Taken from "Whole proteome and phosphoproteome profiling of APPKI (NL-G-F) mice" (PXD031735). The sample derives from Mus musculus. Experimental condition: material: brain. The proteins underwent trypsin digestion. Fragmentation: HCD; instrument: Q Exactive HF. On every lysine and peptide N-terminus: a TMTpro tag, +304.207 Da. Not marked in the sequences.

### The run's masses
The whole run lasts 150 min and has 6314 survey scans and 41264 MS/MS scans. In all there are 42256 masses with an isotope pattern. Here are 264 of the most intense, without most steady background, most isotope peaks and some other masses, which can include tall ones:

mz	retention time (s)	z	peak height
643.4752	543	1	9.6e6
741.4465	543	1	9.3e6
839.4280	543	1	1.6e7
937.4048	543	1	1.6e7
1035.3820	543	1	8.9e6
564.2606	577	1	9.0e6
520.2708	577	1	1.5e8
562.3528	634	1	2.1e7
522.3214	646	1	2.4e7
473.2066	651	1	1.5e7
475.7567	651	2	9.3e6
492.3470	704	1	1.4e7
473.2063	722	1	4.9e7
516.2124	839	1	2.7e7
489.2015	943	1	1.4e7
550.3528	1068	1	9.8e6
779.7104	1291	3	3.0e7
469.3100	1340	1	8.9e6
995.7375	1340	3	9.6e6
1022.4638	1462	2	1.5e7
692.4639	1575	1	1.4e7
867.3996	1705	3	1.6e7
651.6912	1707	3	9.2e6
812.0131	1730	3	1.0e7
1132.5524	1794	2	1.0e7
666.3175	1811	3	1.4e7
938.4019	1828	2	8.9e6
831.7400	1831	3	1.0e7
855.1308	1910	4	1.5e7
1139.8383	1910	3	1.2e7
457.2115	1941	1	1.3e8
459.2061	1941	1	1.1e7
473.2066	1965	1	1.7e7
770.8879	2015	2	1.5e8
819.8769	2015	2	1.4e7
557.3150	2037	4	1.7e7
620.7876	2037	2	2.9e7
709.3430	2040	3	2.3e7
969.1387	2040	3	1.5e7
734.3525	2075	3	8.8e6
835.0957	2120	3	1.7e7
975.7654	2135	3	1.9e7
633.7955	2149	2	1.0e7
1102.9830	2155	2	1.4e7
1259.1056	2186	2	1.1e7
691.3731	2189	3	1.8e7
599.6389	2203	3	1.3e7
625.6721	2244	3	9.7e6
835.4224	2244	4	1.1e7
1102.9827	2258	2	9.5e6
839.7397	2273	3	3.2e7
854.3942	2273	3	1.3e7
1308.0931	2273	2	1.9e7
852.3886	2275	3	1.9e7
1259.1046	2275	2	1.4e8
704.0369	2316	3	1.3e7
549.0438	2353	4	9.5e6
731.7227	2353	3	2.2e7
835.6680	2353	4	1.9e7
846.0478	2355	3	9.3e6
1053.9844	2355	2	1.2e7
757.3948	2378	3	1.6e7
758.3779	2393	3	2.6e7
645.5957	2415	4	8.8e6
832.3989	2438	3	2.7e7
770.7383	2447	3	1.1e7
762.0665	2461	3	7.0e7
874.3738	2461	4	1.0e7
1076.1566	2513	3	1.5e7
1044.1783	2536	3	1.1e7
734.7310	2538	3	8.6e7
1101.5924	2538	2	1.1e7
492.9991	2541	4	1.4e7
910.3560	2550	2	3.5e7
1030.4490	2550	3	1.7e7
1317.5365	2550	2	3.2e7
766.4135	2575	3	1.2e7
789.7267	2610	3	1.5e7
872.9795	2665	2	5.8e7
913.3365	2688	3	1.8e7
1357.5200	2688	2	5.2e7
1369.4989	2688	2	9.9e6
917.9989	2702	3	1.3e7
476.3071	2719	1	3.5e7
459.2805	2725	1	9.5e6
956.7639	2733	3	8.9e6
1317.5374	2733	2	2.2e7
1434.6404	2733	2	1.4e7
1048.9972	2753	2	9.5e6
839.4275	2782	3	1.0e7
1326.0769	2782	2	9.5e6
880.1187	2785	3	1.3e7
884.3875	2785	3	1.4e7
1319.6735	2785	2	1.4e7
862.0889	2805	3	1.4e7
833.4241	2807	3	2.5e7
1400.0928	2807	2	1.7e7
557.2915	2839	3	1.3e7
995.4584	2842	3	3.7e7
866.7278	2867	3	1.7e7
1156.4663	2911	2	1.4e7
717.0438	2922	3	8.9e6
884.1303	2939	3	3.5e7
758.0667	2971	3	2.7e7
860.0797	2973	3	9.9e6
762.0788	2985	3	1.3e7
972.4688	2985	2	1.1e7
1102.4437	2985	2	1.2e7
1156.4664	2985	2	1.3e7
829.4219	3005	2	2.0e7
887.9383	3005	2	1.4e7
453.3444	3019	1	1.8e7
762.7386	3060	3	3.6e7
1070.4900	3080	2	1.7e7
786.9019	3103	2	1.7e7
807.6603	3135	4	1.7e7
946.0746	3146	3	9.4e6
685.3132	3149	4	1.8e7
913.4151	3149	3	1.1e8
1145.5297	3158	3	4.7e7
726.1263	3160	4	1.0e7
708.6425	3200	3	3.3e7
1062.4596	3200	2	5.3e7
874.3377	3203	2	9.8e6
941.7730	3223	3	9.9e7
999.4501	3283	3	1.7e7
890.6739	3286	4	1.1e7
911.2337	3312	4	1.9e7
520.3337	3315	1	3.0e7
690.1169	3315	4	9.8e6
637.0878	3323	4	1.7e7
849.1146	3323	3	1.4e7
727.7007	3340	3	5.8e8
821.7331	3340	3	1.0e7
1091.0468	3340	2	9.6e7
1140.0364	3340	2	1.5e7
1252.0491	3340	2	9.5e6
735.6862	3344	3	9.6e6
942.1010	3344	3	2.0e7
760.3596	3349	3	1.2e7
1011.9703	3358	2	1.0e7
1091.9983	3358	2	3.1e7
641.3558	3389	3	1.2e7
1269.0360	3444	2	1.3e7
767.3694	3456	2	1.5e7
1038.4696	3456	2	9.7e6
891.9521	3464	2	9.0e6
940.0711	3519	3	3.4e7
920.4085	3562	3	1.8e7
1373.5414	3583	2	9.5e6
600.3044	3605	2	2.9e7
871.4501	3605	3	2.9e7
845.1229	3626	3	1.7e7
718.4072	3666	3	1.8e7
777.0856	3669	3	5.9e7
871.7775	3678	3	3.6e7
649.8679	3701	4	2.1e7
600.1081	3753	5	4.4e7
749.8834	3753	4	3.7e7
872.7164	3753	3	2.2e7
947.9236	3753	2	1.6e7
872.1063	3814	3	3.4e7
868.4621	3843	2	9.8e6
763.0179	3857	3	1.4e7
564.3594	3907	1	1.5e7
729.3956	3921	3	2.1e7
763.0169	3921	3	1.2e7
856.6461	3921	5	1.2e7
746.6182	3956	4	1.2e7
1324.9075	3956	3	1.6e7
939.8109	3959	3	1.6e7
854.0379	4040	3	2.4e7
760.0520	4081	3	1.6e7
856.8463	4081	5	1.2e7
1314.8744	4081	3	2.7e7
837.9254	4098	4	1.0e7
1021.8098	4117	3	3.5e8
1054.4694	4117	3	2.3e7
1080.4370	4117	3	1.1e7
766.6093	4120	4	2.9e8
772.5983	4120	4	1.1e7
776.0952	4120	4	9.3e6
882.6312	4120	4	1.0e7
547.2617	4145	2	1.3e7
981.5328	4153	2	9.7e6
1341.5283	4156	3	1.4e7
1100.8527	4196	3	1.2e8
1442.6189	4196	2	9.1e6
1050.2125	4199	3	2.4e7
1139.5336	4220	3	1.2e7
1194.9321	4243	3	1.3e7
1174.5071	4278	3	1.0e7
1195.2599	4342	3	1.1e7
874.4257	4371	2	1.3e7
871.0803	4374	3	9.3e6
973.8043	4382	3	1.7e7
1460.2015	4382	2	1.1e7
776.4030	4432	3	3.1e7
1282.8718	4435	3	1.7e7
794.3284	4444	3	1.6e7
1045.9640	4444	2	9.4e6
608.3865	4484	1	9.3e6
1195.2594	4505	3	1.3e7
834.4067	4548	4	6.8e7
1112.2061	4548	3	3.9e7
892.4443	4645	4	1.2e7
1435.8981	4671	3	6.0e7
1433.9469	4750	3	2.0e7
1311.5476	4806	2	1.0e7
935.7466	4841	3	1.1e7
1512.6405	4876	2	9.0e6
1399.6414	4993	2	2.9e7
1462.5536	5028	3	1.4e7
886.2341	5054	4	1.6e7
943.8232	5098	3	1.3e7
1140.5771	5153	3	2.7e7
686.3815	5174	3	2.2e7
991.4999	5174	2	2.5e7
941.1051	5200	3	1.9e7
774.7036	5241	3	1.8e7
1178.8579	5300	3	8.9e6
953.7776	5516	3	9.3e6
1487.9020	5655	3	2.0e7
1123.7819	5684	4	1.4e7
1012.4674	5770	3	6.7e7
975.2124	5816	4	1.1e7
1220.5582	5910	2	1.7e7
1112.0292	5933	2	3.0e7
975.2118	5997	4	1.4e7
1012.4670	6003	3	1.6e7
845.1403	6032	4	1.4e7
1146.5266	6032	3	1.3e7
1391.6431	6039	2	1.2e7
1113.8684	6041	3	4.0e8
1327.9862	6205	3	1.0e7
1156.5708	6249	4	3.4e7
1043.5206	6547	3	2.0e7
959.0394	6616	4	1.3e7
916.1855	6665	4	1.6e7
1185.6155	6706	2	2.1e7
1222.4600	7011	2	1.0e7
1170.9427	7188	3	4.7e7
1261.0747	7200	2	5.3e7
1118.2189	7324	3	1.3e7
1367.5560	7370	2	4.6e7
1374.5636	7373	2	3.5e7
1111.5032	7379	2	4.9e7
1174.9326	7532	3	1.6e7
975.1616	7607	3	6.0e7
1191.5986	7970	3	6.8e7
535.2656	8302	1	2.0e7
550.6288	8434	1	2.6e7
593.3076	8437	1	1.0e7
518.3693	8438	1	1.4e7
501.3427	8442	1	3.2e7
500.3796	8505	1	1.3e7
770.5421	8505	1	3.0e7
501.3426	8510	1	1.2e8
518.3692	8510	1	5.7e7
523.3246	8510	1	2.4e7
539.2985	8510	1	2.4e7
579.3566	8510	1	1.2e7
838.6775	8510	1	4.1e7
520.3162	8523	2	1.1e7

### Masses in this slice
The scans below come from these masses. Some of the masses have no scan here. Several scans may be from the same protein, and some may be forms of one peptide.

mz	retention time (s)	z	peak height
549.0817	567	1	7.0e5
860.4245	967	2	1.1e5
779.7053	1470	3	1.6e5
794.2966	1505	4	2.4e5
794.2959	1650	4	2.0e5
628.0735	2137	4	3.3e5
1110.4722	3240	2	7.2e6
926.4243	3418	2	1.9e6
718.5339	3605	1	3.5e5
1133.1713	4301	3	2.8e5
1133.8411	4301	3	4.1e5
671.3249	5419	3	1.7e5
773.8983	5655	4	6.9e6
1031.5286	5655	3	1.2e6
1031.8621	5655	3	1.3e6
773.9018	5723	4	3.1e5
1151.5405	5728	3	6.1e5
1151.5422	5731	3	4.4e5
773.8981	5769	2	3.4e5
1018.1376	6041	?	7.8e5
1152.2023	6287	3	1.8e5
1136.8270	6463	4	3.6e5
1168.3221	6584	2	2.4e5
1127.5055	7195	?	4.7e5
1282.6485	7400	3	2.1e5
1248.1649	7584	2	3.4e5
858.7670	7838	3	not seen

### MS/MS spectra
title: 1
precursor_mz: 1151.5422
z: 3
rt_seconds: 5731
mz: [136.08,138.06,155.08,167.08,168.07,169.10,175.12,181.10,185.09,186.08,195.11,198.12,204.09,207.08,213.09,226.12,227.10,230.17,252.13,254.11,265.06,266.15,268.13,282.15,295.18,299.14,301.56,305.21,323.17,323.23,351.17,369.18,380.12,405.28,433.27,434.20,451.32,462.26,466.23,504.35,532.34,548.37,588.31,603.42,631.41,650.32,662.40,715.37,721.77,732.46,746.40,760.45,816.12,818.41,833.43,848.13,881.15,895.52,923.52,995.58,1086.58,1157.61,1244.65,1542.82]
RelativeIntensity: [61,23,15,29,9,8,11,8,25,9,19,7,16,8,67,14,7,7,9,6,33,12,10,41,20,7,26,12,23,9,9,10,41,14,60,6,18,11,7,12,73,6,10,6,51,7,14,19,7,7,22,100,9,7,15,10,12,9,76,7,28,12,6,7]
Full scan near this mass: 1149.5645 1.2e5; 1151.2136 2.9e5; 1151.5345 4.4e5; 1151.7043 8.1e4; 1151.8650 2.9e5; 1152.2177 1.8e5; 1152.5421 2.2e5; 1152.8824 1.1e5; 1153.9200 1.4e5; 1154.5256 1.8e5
Proposed peptide: QVVEYYASQGISPGAPRPST[Phospho]PAM[Oxidation]TPSPS[Phospho]P
Certainty: 0.30
Lower-ranked matches: QVVEYYASQGISPGAPRPSTPAM[Oxidation]T[Phospho]PSPS[Phospho]P 0.25; QVVEYYASQGIS[Phospho]PGAPRPSTPAM[Oxidation]TPSPS[Phospho]P 0.25; QVVEYYASQGISPGAPRPS[Phospho]TPAM[Oxidation]TPSPS[Phospho]P 0.10
Protein: Copine-6 (Cpne6, Q9Z140)
Labelled peaks (top candidate): 136.08 (imm. Y), 155.08 (int PG), 169.10 (int AP), 185.09 (y2-H3PO4), 226.12 (int PGA), 265.06 (y2-H2O), 282.15 (y3-H3PO4), 305.21 (whole tag), 323.17 (int PGAP), 369.18 (y4-H3PO4), 380.12 (y3), 405.28 (a1), 433.27 (b1), 466.23 (y5-H3PO4), 504.35 (a2), 532.34 (b2), 603.42 (a3), 631.41 (b3), 732.46 (a4), 760.45 (b4), 895.52 (a5), 923.52 (b5), 1086.58 (b6), 1157.61 (b7), 1244.65 (b8), 1542.82 (b11)

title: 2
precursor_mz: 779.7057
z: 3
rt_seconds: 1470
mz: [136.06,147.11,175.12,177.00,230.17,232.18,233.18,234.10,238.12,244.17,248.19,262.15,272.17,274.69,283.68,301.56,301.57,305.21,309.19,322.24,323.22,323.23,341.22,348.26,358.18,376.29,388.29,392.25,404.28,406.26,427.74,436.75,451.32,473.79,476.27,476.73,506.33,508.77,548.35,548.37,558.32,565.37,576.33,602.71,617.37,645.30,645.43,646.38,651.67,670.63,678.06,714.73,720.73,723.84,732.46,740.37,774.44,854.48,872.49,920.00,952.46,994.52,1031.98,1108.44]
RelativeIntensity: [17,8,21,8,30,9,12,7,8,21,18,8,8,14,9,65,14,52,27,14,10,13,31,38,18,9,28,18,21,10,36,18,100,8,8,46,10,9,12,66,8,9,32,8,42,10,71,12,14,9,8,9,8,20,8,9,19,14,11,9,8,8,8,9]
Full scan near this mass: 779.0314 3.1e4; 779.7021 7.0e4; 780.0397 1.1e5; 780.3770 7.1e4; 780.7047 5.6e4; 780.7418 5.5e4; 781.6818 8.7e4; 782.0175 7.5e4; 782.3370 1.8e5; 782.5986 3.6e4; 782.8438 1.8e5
Proposed peptide: SRS[Phospho]PGT[Phospho]PAGEGSGSPPK
Certainty: 0.60
Lower-ranked matches: SRS[Phospho]PGTPAGEGS[Phospho]GSPPK 0.25; SRS[Phospho]PGTPAGEGSGS[Phospho]PPK 0.05
Protein: Alpha-adducin (Add1, Q9QYC0)
Labelled peaks (top candidate): 274.69 (y2²⁺), 305.21 (whole tag), 309.19 (b3-H3PO4²⁺), 323.22 (y3²⁺), 358.18 (b3²⁺), 392.25 (b1), 451.32 (y1), 476.73 (b6-H3PO4²⁺), 548.35 (b2), 548.37 (y2), 617.37 (b3-H3PO4), 645.43 (y3), 732.46 (y4), 952.46 (b6-H3PO4)

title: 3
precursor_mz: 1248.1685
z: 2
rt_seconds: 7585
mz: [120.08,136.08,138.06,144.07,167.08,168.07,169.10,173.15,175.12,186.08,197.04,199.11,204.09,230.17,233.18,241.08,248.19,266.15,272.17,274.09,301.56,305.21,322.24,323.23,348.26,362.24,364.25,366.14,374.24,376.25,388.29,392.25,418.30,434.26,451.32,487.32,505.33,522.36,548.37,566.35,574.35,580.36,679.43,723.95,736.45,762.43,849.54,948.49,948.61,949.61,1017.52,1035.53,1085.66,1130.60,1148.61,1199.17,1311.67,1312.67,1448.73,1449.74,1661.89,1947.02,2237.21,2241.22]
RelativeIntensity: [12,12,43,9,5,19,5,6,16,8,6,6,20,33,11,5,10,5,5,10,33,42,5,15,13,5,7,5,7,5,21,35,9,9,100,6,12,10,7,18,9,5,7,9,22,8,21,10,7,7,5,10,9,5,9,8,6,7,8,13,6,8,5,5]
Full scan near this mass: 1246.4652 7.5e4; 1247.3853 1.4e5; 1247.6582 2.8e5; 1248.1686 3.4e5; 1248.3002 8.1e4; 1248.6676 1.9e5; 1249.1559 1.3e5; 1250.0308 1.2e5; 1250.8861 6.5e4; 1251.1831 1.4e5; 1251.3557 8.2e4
Proposed peptide: SLS[Phospho]TSGESLYHVLGLDK with an M+1 precursor
Certainty: 0.65
Lower-ranked matches: SLST[Phospho]SGESLYHVLGLDK with an M+1 precursor 0.15; SLSTS[Phospho]GESLYHVLGLDK with an M+1 precursor 0.10
Protein: DnaJ homolog subfamily C member 5 (Dnajc5, P60904)
Labelled peaks (top candidate): 136.08 (imm. Y), 305.21 (whole tag), 364.25 (a1), 392.25 (b1), 451.32 (y1), 487.32 (b2-H2O), 505.33 (b2), 566.35 (y2), 574.35 (b3-H3PO4), 679.43 (y3), 736.45 (y4), 762.43 (b5-H3PO4), 849.54 (y5), 948.49 (b7-H3PO4), 948.61 (y6), 949.61 (y6 M+1), 1035.53 (b8-H3PO4), 1085.66 (y7), 1148.61 (b9-H3PO4), 1311.67 (b10-H3PO4), 1312.67 (b10-H3PO4 M+1), 1448.73 (b11-H3PO4), 1449.74 (b11-H3PO4 M+1)

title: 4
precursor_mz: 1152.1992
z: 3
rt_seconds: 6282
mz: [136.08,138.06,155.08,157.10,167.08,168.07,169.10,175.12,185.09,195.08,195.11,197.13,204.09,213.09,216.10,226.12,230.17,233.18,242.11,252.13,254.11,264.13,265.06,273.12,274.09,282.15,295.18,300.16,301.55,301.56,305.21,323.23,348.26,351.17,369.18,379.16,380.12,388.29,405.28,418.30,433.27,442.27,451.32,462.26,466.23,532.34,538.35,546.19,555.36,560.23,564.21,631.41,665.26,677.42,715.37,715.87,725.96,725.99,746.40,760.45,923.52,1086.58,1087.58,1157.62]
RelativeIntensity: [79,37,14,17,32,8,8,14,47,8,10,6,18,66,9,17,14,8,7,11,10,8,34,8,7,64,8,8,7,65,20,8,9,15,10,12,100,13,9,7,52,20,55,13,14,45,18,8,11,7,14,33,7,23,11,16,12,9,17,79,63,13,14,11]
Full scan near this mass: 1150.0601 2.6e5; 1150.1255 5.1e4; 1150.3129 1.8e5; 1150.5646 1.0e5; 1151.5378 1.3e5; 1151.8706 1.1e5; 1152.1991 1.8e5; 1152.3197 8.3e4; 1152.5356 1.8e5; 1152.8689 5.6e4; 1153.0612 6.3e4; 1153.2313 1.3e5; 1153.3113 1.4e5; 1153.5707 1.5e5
Proposed peptide: QVVEYYASQGISPGAPRPST[Phospho]PAM[Oxidation]TPSPS[Phospho]P with an M+2 precursor
Certainty: 0.30
Lower-ranked matches: QVVEYYASQGIS[Phospho]PGAPRPSTPAM[Oxidation]TPSPS[Phospho]P with an M+2 precursor 0.30; QVVEYYASQGISPGAPRPSTPAM[Oxidation]T[Phospho]PSPS[Phospho]P with an M+2 precursor 0.15; QVVEYYASQGISPGAPRPS[Phospho]TPAM[Oxidation]TPSPS[Phospho]P with an M+2 precursor 0.10
Protein: Copine-6 (Cpne6, Q9Z140), if the peptide is right
Labelled peaks (top candidate): 136.08 (imm. Y), 155.08 (int PG), 169.10 (int AP), 185.09 (y2-H3PO4), 216.10 (int SQ), 226.12 (int PGA), 242.11 (int SPG), 265.06 (y2-H2O), 273.12 (int SQG), 282.15 (y3-H3PO4), 305.21 (whole tag), 369.18 (y4-H3PO4), 380.12 (y3), 405.28 (a1), 433.27 (b1), 466.23 (y5-H3PO4), 532.34 (b2), 546.19 (y5-H2O), 564.21 (y5), 631.41 (b3), 665.26 (y6), 760.45 (b4), 923.52 (b5), 1086.58 (b6), 1087.58 (b6 M+1), 1157.62 (b7)

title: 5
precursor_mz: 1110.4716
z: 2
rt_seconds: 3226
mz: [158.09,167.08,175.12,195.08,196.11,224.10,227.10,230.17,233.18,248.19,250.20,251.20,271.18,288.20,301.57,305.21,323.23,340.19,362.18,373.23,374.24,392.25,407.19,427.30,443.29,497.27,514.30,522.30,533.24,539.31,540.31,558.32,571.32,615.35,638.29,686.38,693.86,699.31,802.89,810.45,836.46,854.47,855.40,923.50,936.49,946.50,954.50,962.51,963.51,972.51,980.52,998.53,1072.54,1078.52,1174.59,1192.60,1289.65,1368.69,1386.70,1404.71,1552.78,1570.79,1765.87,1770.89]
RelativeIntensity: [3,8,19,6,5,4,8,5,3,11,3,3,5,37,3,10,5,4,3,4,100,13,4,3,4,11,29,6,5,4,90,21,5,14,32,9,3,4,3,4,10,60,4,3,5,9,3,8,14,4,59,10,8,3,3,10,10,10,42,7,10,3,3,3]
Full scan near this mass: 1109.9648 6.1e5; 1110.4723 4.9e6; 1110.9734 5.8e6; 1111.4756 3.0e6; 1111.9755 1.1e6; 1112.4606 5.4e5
Proposed peptide: unidentified

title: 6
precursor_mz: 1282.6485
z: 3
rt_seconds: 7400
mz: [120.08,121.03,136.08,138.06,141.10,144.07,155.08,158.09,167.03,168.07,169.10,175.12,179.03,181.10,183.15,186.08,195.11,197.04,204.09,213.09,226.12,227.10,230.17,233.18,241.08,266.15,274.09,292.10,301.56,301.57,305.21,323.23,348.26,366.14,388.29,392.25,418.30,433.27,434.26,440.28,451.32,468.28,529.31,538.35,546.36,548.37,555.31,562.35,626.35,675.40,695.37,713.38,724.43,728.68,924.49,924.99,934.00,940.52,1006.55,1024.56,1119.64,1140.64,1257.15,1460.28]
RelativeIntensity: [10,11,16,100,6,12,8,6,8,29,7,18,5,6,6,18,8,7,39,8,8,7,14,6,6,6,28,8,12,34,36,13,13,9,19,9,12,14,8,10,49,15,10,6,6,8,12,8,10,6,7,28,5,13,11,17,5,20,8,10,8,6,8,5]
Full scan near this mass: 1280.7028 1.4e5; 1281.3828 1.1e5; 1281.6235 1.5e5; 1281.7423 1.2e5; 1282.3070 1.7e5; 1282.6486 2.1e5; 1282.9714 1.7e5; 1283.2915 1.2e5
Proposed peptide: YSASPLTLPPAGSVSS[Phospho]PRQS[Phospho]QESLPGAVSPLSGR with an M+1 precursor
Certainty: 0.50
Lower-ranked matches: YSASPLTLPPAGS[Phospho]VSSPRQS[Phospho]QESLPGAVSPLSGR with an M+1 precursor 0.10; YSASPLTLPPAGSVS[Phospho]SPRQS[Phospho]QESLPGAVSPLSGR with an M+1 precursor 0.05; YSASPLTLPPAGS[Phospho]VSS[Phospho]PRQSQESLPGAVSPLSGR with an M+1 precursor 0.05
Protein: Ankyrin repeat domain 34A (Ankrd34a, B2RW11), if the peptide is right
Labelled peaks (top candidate): 136.08 (imm. Y), 158.09 (y1-NH3), 175.12 (y1), 226.12 (int PAG), 266.15 (int PPA), 305.21 (whole tag), 440.28 (a1), 468.28 (b1), 529.31 (y5), 555.31 (b2), 626.35 (b3), 695.37 (b4-H2O), 713.38 (b4), 924.49 (y18-H3PO4²⁺), 924.99 (y18-H3PO4²⁺ M+1), 940.52 (y10), 1006.55 (b7-H2O), 1024.56 (b7), 1119.64 (b8-H2O), 1140.64 (y12)

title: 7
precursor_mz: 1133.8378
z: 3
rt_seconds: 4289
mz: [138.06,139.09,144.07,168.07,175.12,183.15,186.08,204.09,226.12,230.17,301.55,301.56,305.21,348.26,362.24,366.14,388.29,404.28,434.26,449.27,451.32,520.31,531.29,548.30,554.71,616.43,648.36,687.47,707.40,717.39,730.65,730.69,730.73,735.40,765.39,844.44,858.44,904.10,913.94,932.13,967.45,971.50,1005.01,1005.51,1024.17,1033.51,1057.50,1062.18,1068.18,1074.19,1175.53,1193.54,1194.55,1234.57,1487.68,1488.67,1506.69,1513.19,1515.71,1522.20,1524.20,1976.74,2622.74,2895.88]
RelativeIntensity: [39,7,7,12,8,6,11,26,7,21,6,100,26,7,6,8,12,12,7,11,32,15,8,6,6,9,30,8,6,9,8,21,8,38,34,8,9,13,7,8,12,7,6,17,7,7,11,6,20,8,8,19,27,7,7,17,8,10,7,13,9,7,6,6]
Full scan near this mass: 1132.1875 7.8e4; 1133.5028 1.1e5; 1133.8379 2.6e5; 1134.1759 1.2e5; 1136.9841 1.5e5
Proposed peptide: GSAQSPQET[Phospho]GEISRPQS[Phospho]PESDRDIFGAS with an M+2 precursor
Certainty: 0.55
Lower-ranked matches: GSAQSPQETGEIS[Phospho]RPQS[Phospho]PESDRDIFGAS with an M+2 precursor 0.20; GSAQS[Phospho]PQETGEISRPQS[Phospho]PESDRDIFGAS with an M+2 precursor 0.10; GSAQSPQET[Phospho]GEIS[Phospho]RPQSPESDRDIFGAS with an M+2 precursor 0.05
Protein: Voltage-gated delayed rectifier potassium channel KCNH1 (Kcnh1, Q60603)
Labelled peaks (top candidate): 305.21 (whole tag), 362.24 (b1), 449.27 (b2), 520.31 (b3), 648.36 (b4), 707.40 (a5), 717.39 (b5-H2O), 735.40 (b5), 765.39 (y7), 967.45 (y9), 1175.53 (y11-H2O), 1193.54 (y11), 1194.55 (y11 M+1), 1487.68 (y14-H3PO4), 1488.67 (y14-H3PO4 M+1)

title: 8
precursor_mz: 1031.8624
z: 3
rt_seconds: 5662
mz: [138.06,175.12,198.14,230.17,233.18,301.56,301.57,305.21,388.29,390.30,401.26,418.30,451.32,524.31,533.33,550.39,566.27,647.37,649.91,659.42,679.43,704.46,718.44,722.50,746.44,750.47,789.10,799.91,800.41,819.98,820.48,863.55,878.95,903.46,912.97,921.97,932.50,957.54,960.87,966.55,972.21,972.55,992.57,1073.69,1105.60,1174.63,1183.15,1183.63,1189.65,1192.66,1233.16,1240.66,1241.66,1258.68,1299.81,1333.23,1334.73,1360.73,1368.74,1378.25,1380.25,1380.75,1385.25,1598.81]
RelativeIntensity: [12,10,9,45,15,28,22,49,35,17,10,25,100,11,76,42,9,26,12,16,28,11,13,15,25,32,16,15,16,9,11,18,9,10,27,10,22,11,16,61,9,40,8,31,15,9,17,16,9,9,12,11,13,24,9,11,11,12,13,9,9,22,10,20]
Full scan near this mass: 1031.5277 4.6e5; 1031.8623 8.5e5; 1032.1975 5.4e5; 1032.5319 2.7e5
Proposed peptide: LDNVGETRS[Phospho]PQDRS[Phospho]PILAEVK with an M+1 precursor
Certainty: 0.98
Protein: Voltage-gated delayed rectifier potassium channel KCNH1 (Kcnh1, Q60603)
Labelled peaks: 305.21 (whole tag), 390.30 (a1), 418.30 (b1), 451.32 (y1), 524.31 (int PILAE), 533.33 (b2), 550.39 (y2), 647.37 (b3), 649.91 (y9-H3PO4²⁺), 679.43 (y3), 718.44 (a4), 746.44 (b4), 750.47 (y4), 799.91 (b12-H3PO4²⁺), 800.41 (b12-H3PO4²⁺ M+1), 819.98 (y12-H3PO4²⁺), 820.48 (y12-H3PO4²⁺ M+1), 863.55 (y5), 932.50 (b6), 1073.69 (y7), 1174.63 (y18-H3PO4²⁺), 1189.65 (b8), 1258.68 (b9-H3PO4), 1598.81 (b12-H3PO4)

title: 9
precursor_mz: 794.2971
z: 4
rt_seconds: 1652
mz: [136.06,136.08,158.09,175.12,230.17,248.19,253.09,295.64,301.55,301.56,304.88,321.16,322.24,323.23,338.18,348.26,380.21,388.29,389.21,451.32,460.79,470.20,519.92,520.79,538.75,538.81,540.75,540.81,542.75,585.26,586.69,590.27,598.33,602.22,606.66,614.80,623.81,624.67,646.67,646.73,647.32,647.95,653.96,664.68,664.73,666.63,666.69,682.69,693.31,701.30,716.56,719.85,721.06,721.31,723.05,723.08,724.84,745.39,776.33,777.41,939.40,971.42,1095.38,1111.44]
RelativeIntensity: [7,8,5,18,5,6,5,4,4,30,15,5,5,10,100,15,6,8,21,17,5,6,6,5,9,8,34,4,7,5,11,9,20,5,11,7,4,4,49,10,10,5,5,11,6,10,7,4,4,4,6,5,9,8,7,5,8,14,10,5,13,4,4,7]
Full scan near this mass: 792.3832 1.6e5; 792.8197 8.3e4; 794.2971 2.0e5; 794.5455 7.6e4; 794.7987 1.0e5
Proposed peptide: RNSDRS[Phospho]EDGY[Phospho]HS[Phospho]DGDYGEHDYR
Certainty: 0.75
Lower-ranked matches: RNS[Phospho]DRSEDGY[Phospho]HS[Phospho]DGDYGEHDYR 0.10
Protein: RNA-binding protein 5 (Rbm5, Q91YE7)
Labelled peaks (top candidate): 136.08 (imm. Y), 158.09 (y1-NH3), 175.12 (y1), 295.64 (y4²⁺), 321.16 (y2-NH3), 338.18 (y2), 380.21 (b4-H2O²⁺), 389.21 (b4²⁺), 470.20 (y7²⁺), 590.27 (y4), 623.81 (b8-H3PO4²⁺), 776.33 (y6), 777.41 (b4), 939.40 (y7), 1111.44 (y9)

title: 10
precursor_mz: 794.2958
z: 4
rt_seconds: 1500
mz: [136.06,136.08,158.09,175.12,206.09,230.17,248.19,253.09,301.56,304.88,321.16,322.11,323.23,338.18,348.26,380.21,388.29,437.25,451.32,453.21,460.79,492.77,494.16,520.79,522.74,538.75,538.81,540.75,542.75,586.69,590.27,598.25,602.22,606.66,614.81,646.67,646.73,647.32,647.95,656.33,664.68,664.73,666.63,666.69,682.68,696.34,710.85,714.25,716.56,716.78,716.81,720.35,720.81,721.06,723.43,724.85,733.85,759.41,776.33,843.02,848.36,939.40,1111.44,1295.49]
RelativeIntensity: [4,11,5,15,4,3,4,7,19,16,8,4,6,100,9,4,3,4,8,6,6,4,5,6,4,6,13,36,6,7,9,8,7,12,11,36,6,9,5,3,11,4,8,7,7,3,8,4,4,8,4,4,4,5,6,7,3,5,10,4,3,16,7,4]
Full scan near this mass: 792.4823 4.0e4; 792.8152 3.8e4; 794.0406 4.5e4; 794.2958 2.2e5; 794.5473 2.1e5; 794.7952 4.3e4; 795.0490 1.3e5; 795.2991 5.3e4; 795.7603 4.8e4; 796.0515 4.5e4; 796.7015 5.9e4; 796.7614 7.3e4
Proposed peptide: RNS[Phospho]DRS[Phospho]EDGYHS[Phospho]DGDYGEHDYR
Certainty: 0.50
Lower-ranked matches: RNS[Phospho]DRSEDGY[Phospho]HS[Phospho]DGDYGEHDYR 0.35
Protein: RNA-binding protein 5 (Rbm5, Q91YE7)
Labelled peaks (top candidate): 136.08 (imm. Y), 158.09 (y1-NH3), 175.12 (y1), 321.16 (y2-NH3), 338.18 (y2), 380.21 (b4-H3PO4²⁺), 453.21 (y3), 590.27 (y4), 716.78 (y12-H3PO4²⁺), 759.41 (b4-H3PO4), 776.33 (y6), 939.40 (y7), 1111.44 (y9), 1295.49 (y11-H3PO4)

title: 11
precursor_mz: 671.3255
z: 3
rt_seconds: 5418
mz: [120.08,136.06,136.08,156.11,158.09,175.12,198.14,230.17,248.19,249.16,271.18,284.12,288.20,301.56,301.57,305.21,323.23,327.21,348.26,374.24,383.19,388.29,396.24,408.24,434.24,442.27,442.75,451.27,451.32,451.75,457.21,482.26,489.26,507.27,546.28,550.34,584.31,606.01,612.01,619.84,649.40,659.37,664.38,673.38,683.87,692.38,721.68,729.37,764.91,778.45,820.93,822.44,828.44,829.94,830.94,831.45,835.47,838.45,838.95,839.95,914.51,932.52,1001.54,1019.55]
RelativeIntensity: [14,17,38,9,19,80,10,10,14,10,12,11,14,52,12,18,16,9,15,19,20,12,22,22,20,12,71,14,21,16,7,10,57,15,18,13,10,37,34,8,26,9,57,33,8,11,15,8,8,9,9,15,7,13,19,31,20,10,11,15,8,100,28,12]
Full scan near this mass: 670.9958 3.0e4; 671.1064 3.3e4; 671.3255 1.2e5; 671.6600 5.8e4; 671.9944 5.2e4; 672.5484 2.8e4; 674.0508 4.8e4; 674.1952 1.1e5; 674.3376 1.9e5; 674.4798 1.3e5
Proposed peptide: S[Phospho]DGLRS[Phospho]PGEVVYLR
Certainty: 0.99
Protein: Metal transporter CNNM1 (Cnnm1, Q0GA42)
Labelled peaks: 136.08 (imm. Y), 158.09 (y1-NH3), 175.12 (y1), 271.18 (y2-NH3), 284.12 (int PGE), 288.20 (y2), 305.21 (whole tag), 327.21 (int GLR), 383.19 (int PGEV), 408.24 (b5-H3PO4²⁺), 434.24 (y3-NH3), 451.27 (y3), 482.26 (int PGEVV), 489.26 (b2-H3PO4), 546.28 (b3-H3PO4), 550.34 (y4), 649.40 (y5), 659.37 (b4-H3PO4), 664.38 (y12-H3PO4²⁺), 778.45 (y6), 835.47 (y7), 914.51 (y8-H2O), 932.52 (y8), 1001.54 (y9-H3PO4)

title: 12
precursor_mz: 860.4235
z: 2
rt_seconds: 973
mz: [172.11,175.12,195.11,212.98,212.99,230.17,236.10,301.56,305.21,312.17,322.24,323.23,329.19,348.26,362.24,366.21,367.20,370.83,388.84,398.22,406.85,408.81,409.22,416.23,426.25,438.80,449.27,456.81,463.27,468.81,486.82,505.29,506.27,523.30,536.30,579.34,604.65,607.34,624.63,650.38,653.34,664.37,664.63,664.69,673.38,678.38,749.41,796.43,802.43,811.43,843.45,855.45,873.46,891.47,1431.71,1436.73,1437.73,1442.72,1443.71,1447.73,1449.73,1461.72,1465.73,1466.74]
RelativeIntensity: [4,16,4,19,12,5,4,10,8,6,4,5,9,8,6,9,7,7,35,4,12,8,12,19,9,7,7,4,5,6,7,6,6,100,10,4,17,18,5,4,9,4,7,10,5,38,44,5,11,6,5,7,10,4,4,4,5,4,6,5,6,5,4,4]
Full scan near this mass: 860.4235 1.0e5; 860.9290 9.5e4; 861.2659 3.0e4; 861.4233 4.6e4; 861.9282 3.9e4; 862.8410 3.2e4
Proposed peptide: GSSAAAPPSS[Phospho]PPPGR
Certainty: 0.90
Lower-ranked matches: GSSAAAPPS[Phospho]SPPPGR 0.05
Protein: Serine/threonine-protein kinase 32C (Stk32c, Q8QZV4)
Labelled peaks (top candidate): 175.12 (y1), 195.11 (int PP), 305.21 (whole tag), 312.17 (y3-NH3), 329.19 (y3), 362.24 (b1), 409.22 (y4-NH3), 426.25 (y4), 449.27 (b2), 506.27 (y5-NH3), 523.30 (y5), 536.30 (b3), 579.34 (a4), 607.34 (b4), 650.38 (a5), 678.38 (b5), 749.41 (b6), 811.43 (precursor-H3PO4²⁺), 873.46 (y9-H3PO4)

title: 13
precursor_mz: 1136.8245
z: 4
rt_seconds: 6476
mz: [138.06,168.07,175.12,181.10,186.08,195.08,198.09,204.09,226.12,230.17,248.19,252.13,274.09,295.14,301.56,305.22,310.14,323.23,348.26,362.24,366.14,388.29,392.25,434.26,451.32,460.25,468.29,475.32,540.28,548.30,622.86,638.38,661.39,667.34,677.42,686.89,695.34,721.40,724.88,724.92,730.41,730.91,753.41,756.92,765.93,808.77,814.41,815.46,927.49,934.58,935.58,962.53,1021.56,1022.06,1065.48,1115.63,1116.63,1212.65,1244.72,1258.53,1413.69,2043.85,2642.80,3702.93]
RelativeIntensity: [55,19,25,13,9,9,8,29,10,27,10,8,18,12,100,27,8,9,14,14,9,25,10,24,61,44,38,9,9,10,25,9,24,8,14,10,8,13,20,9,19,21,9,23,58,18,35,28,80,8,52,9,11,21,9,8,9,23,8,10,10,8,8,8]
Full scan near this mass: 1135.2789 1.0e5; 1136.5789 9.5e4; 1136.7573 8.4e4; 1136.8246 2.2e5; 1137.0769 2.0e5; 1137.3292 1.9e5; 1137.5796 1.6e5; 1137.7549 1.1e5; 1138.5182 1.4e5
Proposed peptide: EKS[Phospho]PPDQSAVPNT[Phospho]PPSTPVKLEEDLPQEPTSR with an M+1 precursor
Certainty: 0.80
Lower-ranked matches: EKS[Phospho]PPDQSAVPNTPPST[Phospho]PVKLEEDLPQEPTSR with an M+1 precursor 0.05
Protein: Alpha-adducin (Add1, Q9QYC0)
Labelled peaks (top candidate): 175.12 (y1), 305.22 (whole tag), 310.14 (int PPD), 434.26 (b1), 460.25 (y4), 468.29 (b3-H3PO4²⁺), 622.86 (b6-H3PO4²⁺), 686.89 (b7-H3PO4²⁺), 730.41 (b8-H3PO4²⁺), 730.91 (b8-H3PO4²⁺ M+1), 765.93 (b9-H3PO4²⁺), 808.77 (y19³⁺), 814.41 (y7), 815.46 (b10-H3PO4²⁺), 927.49 (y8), 935.58 (b3-H3PO4), 1021.56 (y15²⁺), 1022.06 (y15²⁺ M+1), 1212.65 (y19²⁺), 1244.72 (b6-H3PO4), 1413.69 (y12)

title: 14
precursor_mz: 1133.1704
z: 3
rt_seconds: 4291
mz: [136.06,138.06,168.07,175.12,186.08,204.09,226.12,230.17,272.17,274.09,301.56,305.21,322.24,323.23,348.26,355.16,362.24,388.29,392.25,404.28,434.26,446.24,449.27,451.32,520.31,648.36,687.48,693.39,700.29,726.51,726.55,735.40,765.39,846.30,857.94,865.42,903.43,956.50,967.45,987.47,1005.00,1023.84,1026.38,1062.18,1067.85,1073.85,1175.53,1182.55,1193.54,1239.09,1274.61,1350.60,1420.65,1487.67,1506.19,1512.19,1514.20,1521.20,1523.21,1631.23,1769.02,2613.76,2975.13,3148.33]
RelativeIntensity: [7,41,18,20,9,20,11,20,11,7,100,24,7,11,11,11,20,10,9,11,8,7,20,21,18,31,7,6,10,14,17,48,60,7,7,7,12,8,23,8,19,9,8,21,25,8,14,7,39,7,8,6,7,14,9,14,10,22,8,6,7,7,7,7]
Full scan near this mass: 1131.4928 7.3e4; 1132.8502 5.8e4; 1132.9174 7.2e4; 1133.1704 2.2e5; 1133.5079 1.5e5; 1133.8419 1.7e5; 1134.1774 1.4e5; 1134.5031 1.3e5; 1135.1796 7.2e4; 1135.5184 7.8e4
Proposed peptide: GSAQSPQET[Phospho]GEISRPQS[Phospho]PESDRDIFGAS
Certainty: 0.60
Lower-ranked matches: GSAQSPQETGEIS[Phospho]RPQS[Phospho]PESDRDIFGAS 0.20; GSAQS[Phospho]PQETGEISRPQS[Phospho]PESDRDIFGAS 0.05
Protein: Voltage-gated delayed rectifier potassium channel KCNH1 (Kcnh1, Q60603)
Labelled peaks (top candidate): 305.21 (whole tag), 355.16 (int PQE), 362.24 (b1), 449.27 (b2), 520.31 (b3), 648.36 (b4), 700.29 (int PESDRD), 735.40 (b5), 765.39 (y7), 857.94 (b14-H3PO4²⁺), 967.45 (y9), 1175.53 (y11-H2O), 1193.54 (y11), 1487.67 (y14-H3PO4)

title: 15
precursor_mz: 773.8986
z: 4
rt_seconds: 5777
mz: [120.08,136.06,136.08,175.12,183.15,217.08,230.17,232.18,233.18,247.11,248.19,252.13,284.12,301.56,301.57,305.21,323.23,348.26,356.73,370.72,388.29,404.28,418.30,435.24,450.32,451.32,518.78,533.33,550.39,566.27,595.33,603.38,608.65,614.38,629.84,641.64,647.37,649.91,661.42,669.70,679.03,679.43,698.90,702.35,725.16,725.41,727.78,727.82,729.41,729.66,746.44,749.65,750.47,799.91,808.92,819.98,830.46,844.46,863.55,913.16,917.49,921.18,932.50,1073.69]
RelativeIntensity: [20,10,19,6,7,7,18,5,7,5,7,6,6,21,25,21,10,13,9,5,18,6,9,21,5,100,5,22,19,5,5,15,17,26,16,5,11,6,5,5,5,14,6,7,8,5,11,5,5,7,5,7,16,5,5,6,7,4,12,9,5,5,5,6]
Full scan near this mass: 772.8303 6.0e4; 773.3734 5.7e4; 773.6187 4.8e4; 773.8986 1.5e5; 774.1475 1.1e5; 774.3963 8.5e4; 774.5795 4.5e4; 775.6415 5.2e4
Proposed peptide: LDNVGETRS[Phospho]PQDRS[Phospho]PILAEVK
Certainty: 0.98
Protein: Voltage-gated delayed rectifier potassium channel KCNH1 (Kcnh1, Q60603)
Labelled peaks: 305.21 (whole tag), 418.30 (b1), 451.32 (y1), 533.33 (b2), 550.39 (y2), 595.33 (b8²⁺), 629.84 (b9-H3PO4²⁺), 647.37 (b3), 649.91 (y9-H3PO4²⁺), 661.42 (y3-H2O), 679.43 (y3), 698.90 (y9²⁺), 729.41 (b4-NH3), 746.44 (b4), 750.47 (y4), 799.91 (b12-H3PO4²⁺), 819.98 (y12-H3PO4²⁺), 863.55 (y5), 932.50 (b6), 1073.69 (y7)

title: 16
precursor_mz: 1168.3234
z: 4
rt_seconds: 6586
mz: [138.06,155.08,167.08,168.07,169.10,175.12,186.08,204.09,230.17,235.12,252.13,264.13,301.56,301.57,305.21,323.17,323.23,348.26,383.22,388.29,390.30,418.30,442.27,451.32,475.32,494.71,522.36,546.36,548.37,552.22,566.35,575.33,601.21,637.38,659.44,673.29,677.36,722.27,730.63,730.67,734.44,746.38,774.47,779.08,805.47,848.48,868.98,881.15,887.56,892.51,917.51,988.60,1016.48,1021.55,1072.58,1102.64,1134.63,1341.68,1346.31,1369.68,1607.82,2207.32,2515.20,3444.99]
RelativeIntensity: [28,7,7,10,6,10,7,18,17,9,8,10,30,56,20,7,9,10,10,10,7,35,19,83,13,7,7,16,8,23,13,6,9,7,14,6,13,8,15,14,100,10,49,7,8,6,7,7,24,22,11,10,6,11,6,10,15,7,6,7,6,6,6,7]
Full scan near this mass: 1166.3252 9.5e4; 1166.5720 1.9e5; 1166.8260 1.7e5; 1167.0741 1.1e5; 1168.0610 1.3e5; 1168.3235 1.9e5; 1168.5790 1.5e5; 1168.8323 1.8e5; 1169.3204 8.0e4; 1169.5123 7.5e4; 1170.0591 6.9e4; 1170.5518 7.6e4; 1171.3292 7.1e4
Proposed peptide: IGALDLTNSSSSSSPTTTTHS[Phospho]PAAS[Phospho]PPPHTAVLESAPADK with an M+1 precursor
Certainty: 0.10
Lower-ranked matches: IGALDLTNSSSSSS[Phospho]PTTTTHS[Phospho]PAASPPPHTAVLESAPADK with an M+1 precursor 0.05; IGALDLTNSSSSSS[Phospho]PTTTTHSPAAS[Phospho]PPPHTAVLESAPADK with an M+1 precursor 0.05
Protein: Ras-specific guanine nucleotide-releasing factor 2 (Rasgrf2, P70392), if the peptide is right
Labelled peaks (top candidate): 169.10 (int PA), 235.12 (int PH), 305.21 (whole tag), 390.30 (a1), 418.30 (b1), 451.32 (y1), 475.32 (b2), 546.36 (b3), 566.35 (y2), 637.38 (y3), 659.44 (b4), 734.44 (y4), 774.47 (b5), 805.47 (y5), 868.98 (y14²⁺), 887.56 (b6), 892.51 (y6), 917.51 (y15²⁺), 988.60 (b7), 1021.55 (y7), 1102.64 (b8), 1134.63 (y8), 1607.82 (b14-NH3)

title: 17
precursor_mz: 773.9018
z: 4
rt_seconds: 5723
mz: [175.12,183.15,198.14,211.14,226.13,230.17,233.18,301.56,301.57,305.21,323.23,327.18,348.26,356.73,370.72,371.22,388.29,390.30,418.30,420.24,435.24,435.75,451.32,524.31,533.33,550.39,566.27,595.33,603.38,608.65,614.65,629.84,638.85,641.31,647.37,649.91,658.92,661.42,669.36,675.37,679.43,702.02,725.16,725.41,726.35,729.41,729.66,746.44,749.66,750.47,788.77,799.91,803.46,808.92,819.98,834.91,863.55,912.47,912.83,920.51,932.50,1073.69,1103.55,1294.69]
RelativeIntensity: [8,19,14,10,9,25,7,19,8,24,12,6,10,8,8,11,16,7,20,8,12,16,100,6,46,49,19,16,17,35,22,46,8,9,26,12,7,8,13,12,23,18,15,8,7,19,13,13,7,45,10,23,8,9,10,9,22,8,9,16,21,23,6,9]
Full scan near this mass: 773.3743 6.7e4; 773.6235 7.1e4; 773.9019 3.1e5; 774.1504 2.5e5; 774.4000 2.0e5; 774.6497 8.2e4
The same precursor as scan 15. Recurring here: scan 15's b6, b8²⁺, y1, y2, y3, y4, y5 and y7.
Proposed peptide: LDNVGETRS[Phospho]PQDRS[Phospho]PILAEVK
Certainty: 0.99
Protein: Voltage-gated delayed rectifier potassium channel KCNH1 (Kcnh1, Q60603)
Labelled peaks: 183.15 (int PI-CO), 211.14 (int PI), 305.21 (whole tag), 390.30 (a1), 418.30 (b1), 451.32 (y1), 524.31 (int PILAE), 533.33 (b2), 550.39 (y2), 595.33 (b8²⁺), 629.84 (b9-H3PO4²⁺), 647.37 (b3), 649.91 (y9-H3PO4²⁺), 661.42 (y3-H2O), 679.43 (y3), 729.41 (b4-NH3), 746.44 (b4), 750.47 (y4), 799.91 (b12-H3PO4²⁺), 803.46 (b5), 819.98 (y12-H3PO4²⁺), 863.55 (y5), 932.50 (b6), 1073.69 (y7)

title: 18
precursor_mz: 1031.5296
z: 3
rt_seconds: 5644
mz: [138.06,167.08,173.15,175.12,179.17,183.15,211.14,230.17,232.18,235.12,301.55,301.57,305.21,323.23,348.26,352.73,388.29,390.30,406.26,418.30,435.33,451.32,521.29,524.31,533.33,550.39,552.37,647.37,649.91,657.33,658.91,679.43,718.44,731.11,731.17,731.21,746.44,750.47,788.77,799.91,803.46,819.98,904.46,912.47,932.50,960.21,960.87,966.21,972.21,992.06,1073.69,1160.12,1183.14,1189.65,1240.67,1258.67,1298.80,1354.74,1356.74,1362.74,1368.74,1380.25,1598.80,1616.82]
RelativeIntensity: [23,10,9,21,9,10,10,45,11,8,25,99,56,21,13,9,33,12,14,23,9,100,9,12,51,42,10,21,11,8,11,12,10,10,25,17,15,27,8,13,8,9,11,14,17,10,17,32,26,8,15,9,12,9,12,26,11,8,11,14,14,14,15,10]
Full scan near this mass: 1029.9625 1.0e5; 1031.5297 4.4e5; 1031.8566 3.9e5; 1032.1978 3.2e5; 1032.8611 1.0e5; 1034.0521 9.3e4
Same neutral mass as scan 15, in a different charge state, but 2 min earlier. Recurring here: scan 15's b3, b4, b6, y1, y2, y3, y4 and y7.
Proposed peptide: LDNVGETRS[Phospho]PQDRS[Phospho]PILAEVK
Certainty: 0.98
Protein: Voltage-gated delayed rectifier potassium channel KCNH1 (Kcnh1, Q60603)
Labelled peaks: 305.21 (whole tag), 390.30 (a1), 418.30 (b1), 451.32 (y1), 524.31 (int PILAE), 533.33 (b2), 550.39 (y2), 647.37 (b3), 649.91 (y9-H3PO4²⁺), 679.43 (y3), 718.44 (a4), 746.44 (b4), 750.47 (y4), 799.91 (b12-H3PO4²⁺), 803.46 (b5), 819.98 (y12-H3PO4²⁺), 932.50 (b6), 1073.69 (y7), 1189.65 (b8), 1258.67 (b9-H3PO4), 1298.80 (y9-H3PO4), 1598.80 (b12-H3PO4)

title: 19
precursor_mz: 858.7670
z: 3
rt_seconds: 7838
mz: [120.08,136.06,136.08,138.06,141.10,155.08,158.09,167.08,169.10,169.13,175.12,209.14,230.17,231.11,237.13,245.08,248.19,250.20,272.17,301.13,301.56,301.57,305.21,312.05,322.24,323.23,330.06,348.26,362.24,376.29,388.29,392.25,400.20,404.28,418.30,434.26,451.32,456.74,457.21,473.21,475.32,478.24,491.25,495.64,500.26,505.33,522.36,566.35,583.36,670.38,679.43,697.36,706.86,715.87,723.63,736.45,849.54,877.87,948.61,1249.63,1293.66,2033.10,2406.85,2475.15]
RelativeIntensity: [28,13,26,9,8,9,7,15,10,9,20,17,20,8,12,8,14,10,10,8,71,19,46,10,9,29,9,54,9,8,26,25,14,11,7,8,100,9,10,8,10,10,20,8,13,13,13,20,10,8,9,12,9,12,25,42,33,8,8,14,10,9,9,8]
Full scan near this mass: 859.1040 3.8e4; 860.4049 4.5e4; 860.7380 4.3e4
Proposed peptide: SLST[Phospho]S[Phospho]GESLYHVLGLDK
Certainty: 0.15
Lower-ranked matches: SLS[Phospho]TS[Phospho]GESLYHVLGLDK 0.15; SLS[Phospho]TSGES[Phospho]LYHVLGLDK 0.15; SLS[Phospho]T[Phospho]SGESLYHVLGLDK 0.10
Protein: DnaJ homolog subfamily C member 5 (Dnajc5, P60904), if the peptide is right
Labelled peaks (top candidate): 136.08 (imm. Y), 305.21 (whole tag), 392.25 (b1), 400.20 (int YHV), 451.32 (y1), 505.33 (b2), 566.35 (y2), 679.43 (y3), 736.45 (y4), 849.54 (y5), 948.61 (y6)

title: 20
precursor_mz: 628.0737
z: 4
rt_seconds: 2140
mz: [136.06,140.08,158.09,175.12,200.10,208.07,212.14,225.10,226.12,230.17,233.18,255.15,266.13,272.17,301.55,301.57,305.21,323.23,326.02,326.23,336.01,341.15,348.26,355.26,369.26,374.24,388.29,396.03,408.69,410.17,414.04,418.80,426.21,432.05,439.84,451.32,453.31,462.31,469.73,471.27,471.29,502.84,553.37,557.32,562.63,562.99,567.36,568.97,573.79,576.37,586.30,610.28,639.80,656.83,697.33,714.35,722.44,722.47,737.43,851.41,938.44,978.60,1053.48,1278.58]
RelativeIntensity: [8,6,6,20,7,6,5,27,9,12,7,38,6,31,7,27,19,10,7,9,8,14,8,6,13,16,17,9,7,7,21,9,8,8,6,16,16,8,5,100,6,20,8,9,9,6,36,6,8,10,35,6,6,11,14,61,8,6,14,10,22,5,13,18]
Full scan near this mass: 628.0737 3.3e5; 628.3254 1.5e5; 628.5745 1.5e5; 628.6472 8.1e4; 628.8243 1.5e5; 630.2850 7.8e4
Proposed peptide: KVS[Phospho]VEPQDSHQDAQPR
Certainty: 0.99
Protein: Solute carrier organic anion transporter family member 2B1 (Slco2b1, Q8BXB6)
Labelled peaks: 158.09 (y1-NH3), 175.12 (y1), 200.10 (int AQ), 225.10 (int SH), 226.12 (int PQ), 255.15 (y2-NH3), 266.13 (int HQ), 272.17 (y2), 305.21 (whole tag), 341.15 (int PQD), 369.26 (b1²⁺), 418.80 (b2²⁺), 426.21 (y7²⁺), 453.31 (b3-H3PO4²⁺), 469.73 (y8²⁺), 471.27 (y4), 502.84 (b4-H3PO4²⁺), 567.36 (b5-H3PO4²⁺), 586.30 (y5), 639.80 (y11²⁺), 697.33 (y6-NH3), 714.35 (y6), 737.43 (b8-H3PO4²⁺), 851.41 (y7), 938.44 (y8), 1053.48 (y9), 1278.58 (y11)

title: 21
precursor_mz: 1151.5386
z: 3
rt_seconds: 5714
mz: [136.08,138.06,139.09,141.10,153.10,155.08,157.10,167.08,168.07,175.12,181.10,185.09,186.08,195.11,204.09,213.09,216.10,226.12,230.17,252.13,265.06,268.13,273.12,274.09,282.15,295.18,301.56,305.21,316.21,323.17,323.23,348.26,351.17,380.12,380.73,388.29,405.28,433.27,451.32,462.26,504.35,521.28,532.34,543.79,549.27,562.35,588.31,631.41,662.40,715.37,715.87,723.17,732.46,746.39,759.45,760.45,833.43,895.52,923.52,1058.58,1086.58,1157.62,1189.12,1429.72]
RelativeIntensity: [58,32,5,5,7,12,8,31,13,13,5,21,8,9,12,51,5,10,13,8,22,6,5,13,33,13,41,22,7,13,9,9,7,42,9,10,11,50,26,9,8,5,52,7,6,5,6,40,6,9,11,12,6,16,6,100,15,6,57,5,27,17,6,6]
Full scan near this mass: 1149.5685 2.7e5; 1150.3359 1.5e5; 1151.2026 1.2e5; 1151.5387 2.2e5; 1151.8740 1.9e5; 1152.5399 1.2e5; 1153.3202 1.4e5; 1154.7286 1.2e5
Proposed peptide: QVVEYYASQGIS[Phospho]PGAPRPSTPAM[Oxidation]TPSPS[Phospho]P
Certainty: 0.25
Lower-ranked matches: QVVEYYASQGISPGAPRPSTPAM[Oxidation]T[Phospho]PSPS[Phospho]P 0.20; QVVEYYASQGISPGAPRPST[Phospho]PAM[Oxidation]TPSPS[Phospho]P 0.20; QVVEYYASQGISPGAPRPSTPAM[Oxidation]TPS[Phospho]PS[Phospho]P 0.10
Protein: Copine-6 (Cpne6, Q9Z140), if the peptide is right
Labelled peaks (top candidate): 136.08 (imm. Y), 155.08 (int PG), 185.09 (y2-H3PO4), 216.10 (int SQ), 226.12 (int PGA), 265.06 (y2-H2O), 273.12 (int SQG), 282.15 (y3-H3PO4), 305.21 (whole tag), 323.17 (int PGAP), 380.12 (y3), 405.28 (a1), 433.27 (b1), 504.35 (a2), 532.34 (b2), 631.41 (b3), 732.46 (a4), 760.45 (b4), 895.52 (a5), 923.52 (b5), 1058.58 (a6), 1086.58 (b6), 1157.62 (b7), 1429.72 (b10)

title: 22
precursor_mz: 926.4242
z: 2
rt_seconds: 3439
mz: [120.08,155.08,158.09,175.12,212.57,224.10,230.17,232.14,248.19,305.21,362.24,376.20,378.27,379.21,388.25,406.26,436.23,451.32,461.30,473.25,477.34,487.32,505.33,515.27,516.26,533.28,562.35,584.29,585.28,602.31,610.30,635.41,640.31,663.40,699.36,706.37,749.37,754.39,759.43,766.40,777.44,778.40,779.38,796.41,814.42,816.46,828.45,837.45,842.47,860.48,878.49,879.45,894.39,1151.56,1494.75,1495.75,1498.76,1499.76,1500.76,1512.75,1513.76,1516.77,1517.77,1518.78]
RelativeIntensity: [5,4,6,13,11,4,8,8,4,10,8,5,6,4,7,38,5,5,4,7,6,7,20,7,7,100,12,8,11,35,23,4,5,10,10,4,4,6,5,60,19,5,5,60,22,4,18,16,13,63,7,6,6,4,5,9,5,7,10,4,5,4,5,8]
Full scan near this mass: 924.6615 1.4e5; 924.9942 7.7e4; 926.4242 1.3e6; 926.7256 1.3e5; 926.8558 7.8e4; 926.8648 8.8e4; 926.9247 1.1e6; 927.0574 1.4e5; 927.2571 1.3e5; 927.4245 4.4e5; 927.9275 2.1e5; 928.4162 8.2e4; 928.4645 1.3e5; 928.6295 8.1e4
Proposed peptide: TVGTNT[Phospho]PPS[Phospho]PGFGR
Certainty: 0.99
Protein: Tensin-1 (Tns1, E9Q0S6)
Labelled peaks: 120.08 (imm. F), 155.08 (int PG), 158.09 (y1-NH3), 175.12 (y1), 232.14 (y2), 305.21 (whole tag), 378.27 (a1), 379.21 (y3), 406.26 (b1), 436.23 (y4), 477.34 (a2), 487.32 (b2-H2O), 505.33 (b2), 516.26 (y5-NH3), 533.28 (y5), 562.35 (b3), 602.31 (y6-H3PO4), 635.41 (a4), 663.40 (b4), 699.36 (y7-H3PO4), 759.43 (b5-H2O), 777.44 (b5), 796.41 (y8-H3PO4), 860.48 (b6-H3PO4), 894.39 (y8)

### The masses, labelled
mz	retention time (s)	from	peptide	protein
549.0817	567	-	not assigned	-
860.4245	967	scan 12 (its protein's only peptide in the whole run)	GSSAAAPPSS[Phospho]PPPGR (site uncertain)	Stk32c (rests on one peptide)
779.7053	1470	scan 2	SRS[Phospho]PGT[Phospho]PAGEGSGSPPK (site uncertain)	Add1
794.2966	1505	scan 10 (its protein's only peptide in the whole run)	RNS[Phospho]DRS[Phospho]EDGYHS[Phospho]DGDYGEHDYR (site uncertain)	Rbm5 (rests on one peptide)
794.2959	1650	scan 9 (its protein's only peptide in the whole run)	RNSDRS[Phospho]EDGY[Phospho]HS[Phospho]DGDYGEHDYR (site uncertain)	Rbm5 (rests on one peptide)
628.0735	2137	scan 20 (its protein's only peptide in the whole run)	KVS[Phospho]VEPQDSHQDAQPR	Slco2b1 (rests on one peptide)
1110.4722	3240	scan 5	not assigned	-
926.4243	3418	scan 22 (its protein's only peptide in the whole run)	TVGTNT[Phospho]PPS[Phospho]PGFGR	Tns1 (rests on one peptide)
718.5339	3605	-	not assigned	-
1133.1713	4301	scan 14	GSAQSPQET[Phospho]GEISRPQS[Phospho]PESDRDIFGAS (site uncertain)	Kcnh1
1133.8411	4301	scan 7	GSAQSPQET[Phospho]GEISRPQS[Phospho]PESDRDIFGAS with an M+2 precursor (site uncertain)	Kcnh1
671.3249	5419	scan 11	S[Phospho]DGLRS[Phospho]PGEVVYLR	Cnnm1
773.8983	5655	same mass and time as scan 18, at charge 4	LDNVGETRS[Phospho]PQDRS[Phospho]PILAEVK	Kcnh1
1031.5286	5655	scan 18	LDNVGETRS[Phospho]PQDRS[Phospho]PILAEVK	Kcnh1
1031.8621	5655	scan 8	LDNVGETRS[Phospho]PQDRS[Phospho]PILAEVK with an M+1 precursor	Kcnh1
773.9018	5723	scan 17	LDNVGETRS[Phospho]PQDRS[Phospho]PILAEVK	Kcnh1
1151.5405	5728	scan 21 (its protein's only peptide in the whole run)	QVVEYYASQGIS[Phospho]PGAPRPSTPAM[Oxidation]TPSPS[Phospho]P (only a guess)	Cpne6, if the peptide is right (rests on one peptide)
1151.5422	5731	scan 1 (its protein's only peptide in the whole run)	QVVEYYASQGISPGAPRPST[Phospho]PAM[Oxidation]TPSPS[Phospho]P (site uncertain)	Cpne6 (rests on one peptide)
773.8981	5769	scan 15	LDNVGETRS[Phospho]PQDRS[Phospho]PILAEVK	Kcnh1
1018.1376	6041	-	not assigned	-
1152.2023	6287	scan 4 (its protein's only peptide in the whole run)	QVVEYYASQGISPGAPRPST[Phospho]PAM[Oxidation]TPSPS[Phospho]P with an M+2 precursor (only a guess)	Cpne6, if the peptide is right (rests on one peptide)
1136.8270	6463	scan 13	EKS[Phospho]PPDQSAVPNT[Phospho]PPSTPVKLEEDLPQEPTSR with an M+1 precursor (site uncertain)	Add1
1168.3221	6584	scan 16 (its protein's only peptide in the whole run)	IGALDLTNSSSSSSPTTTTHS[Phospho]PAAS[Phospho]PPPHTAVLESAPADK with an M+1 precursor (only a guess)	Rasgrf2, if the peptide is right (rests on one peptide)
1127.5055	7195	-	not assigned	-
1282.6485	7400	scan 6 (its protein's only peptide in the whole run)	YSASPLTLPPAGSVSS[Phospho]PRQS[Phospho]QESLPGAVSPLSGR with an M+1 precursor (only a guess)	Ankrd34a, if the peptide is right (rests on one peptide)
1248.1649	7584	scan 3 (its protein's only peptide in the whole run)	SLS[Phospho]TSGESLYHVLGLDK with an M+1 precursor (site uncertain)	Dnajc5 (rests on one peptide)
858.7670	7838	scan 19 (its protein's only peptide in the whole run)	SLST[Phospho]S[Phospho]GESLYHVLGLDK (only a guess)	Dnajc5, if the peptide is right (rests on one peptide)

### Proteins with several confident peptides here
- Scans 2 and 13: 2 peptides of Alpha-adducin (Add1, Q9QYC0). These scans cover residues 353-369 and 598-629 of its 735 residues.
- Scans 7, 8, 14, 15, 17 and 18: 2 peptides of Voltage-gated delayed rectifier potassium channel KCNH1 (Kcnh1, Q60603). These scans cover residues 891-911 and 962-989 of its 989 residues.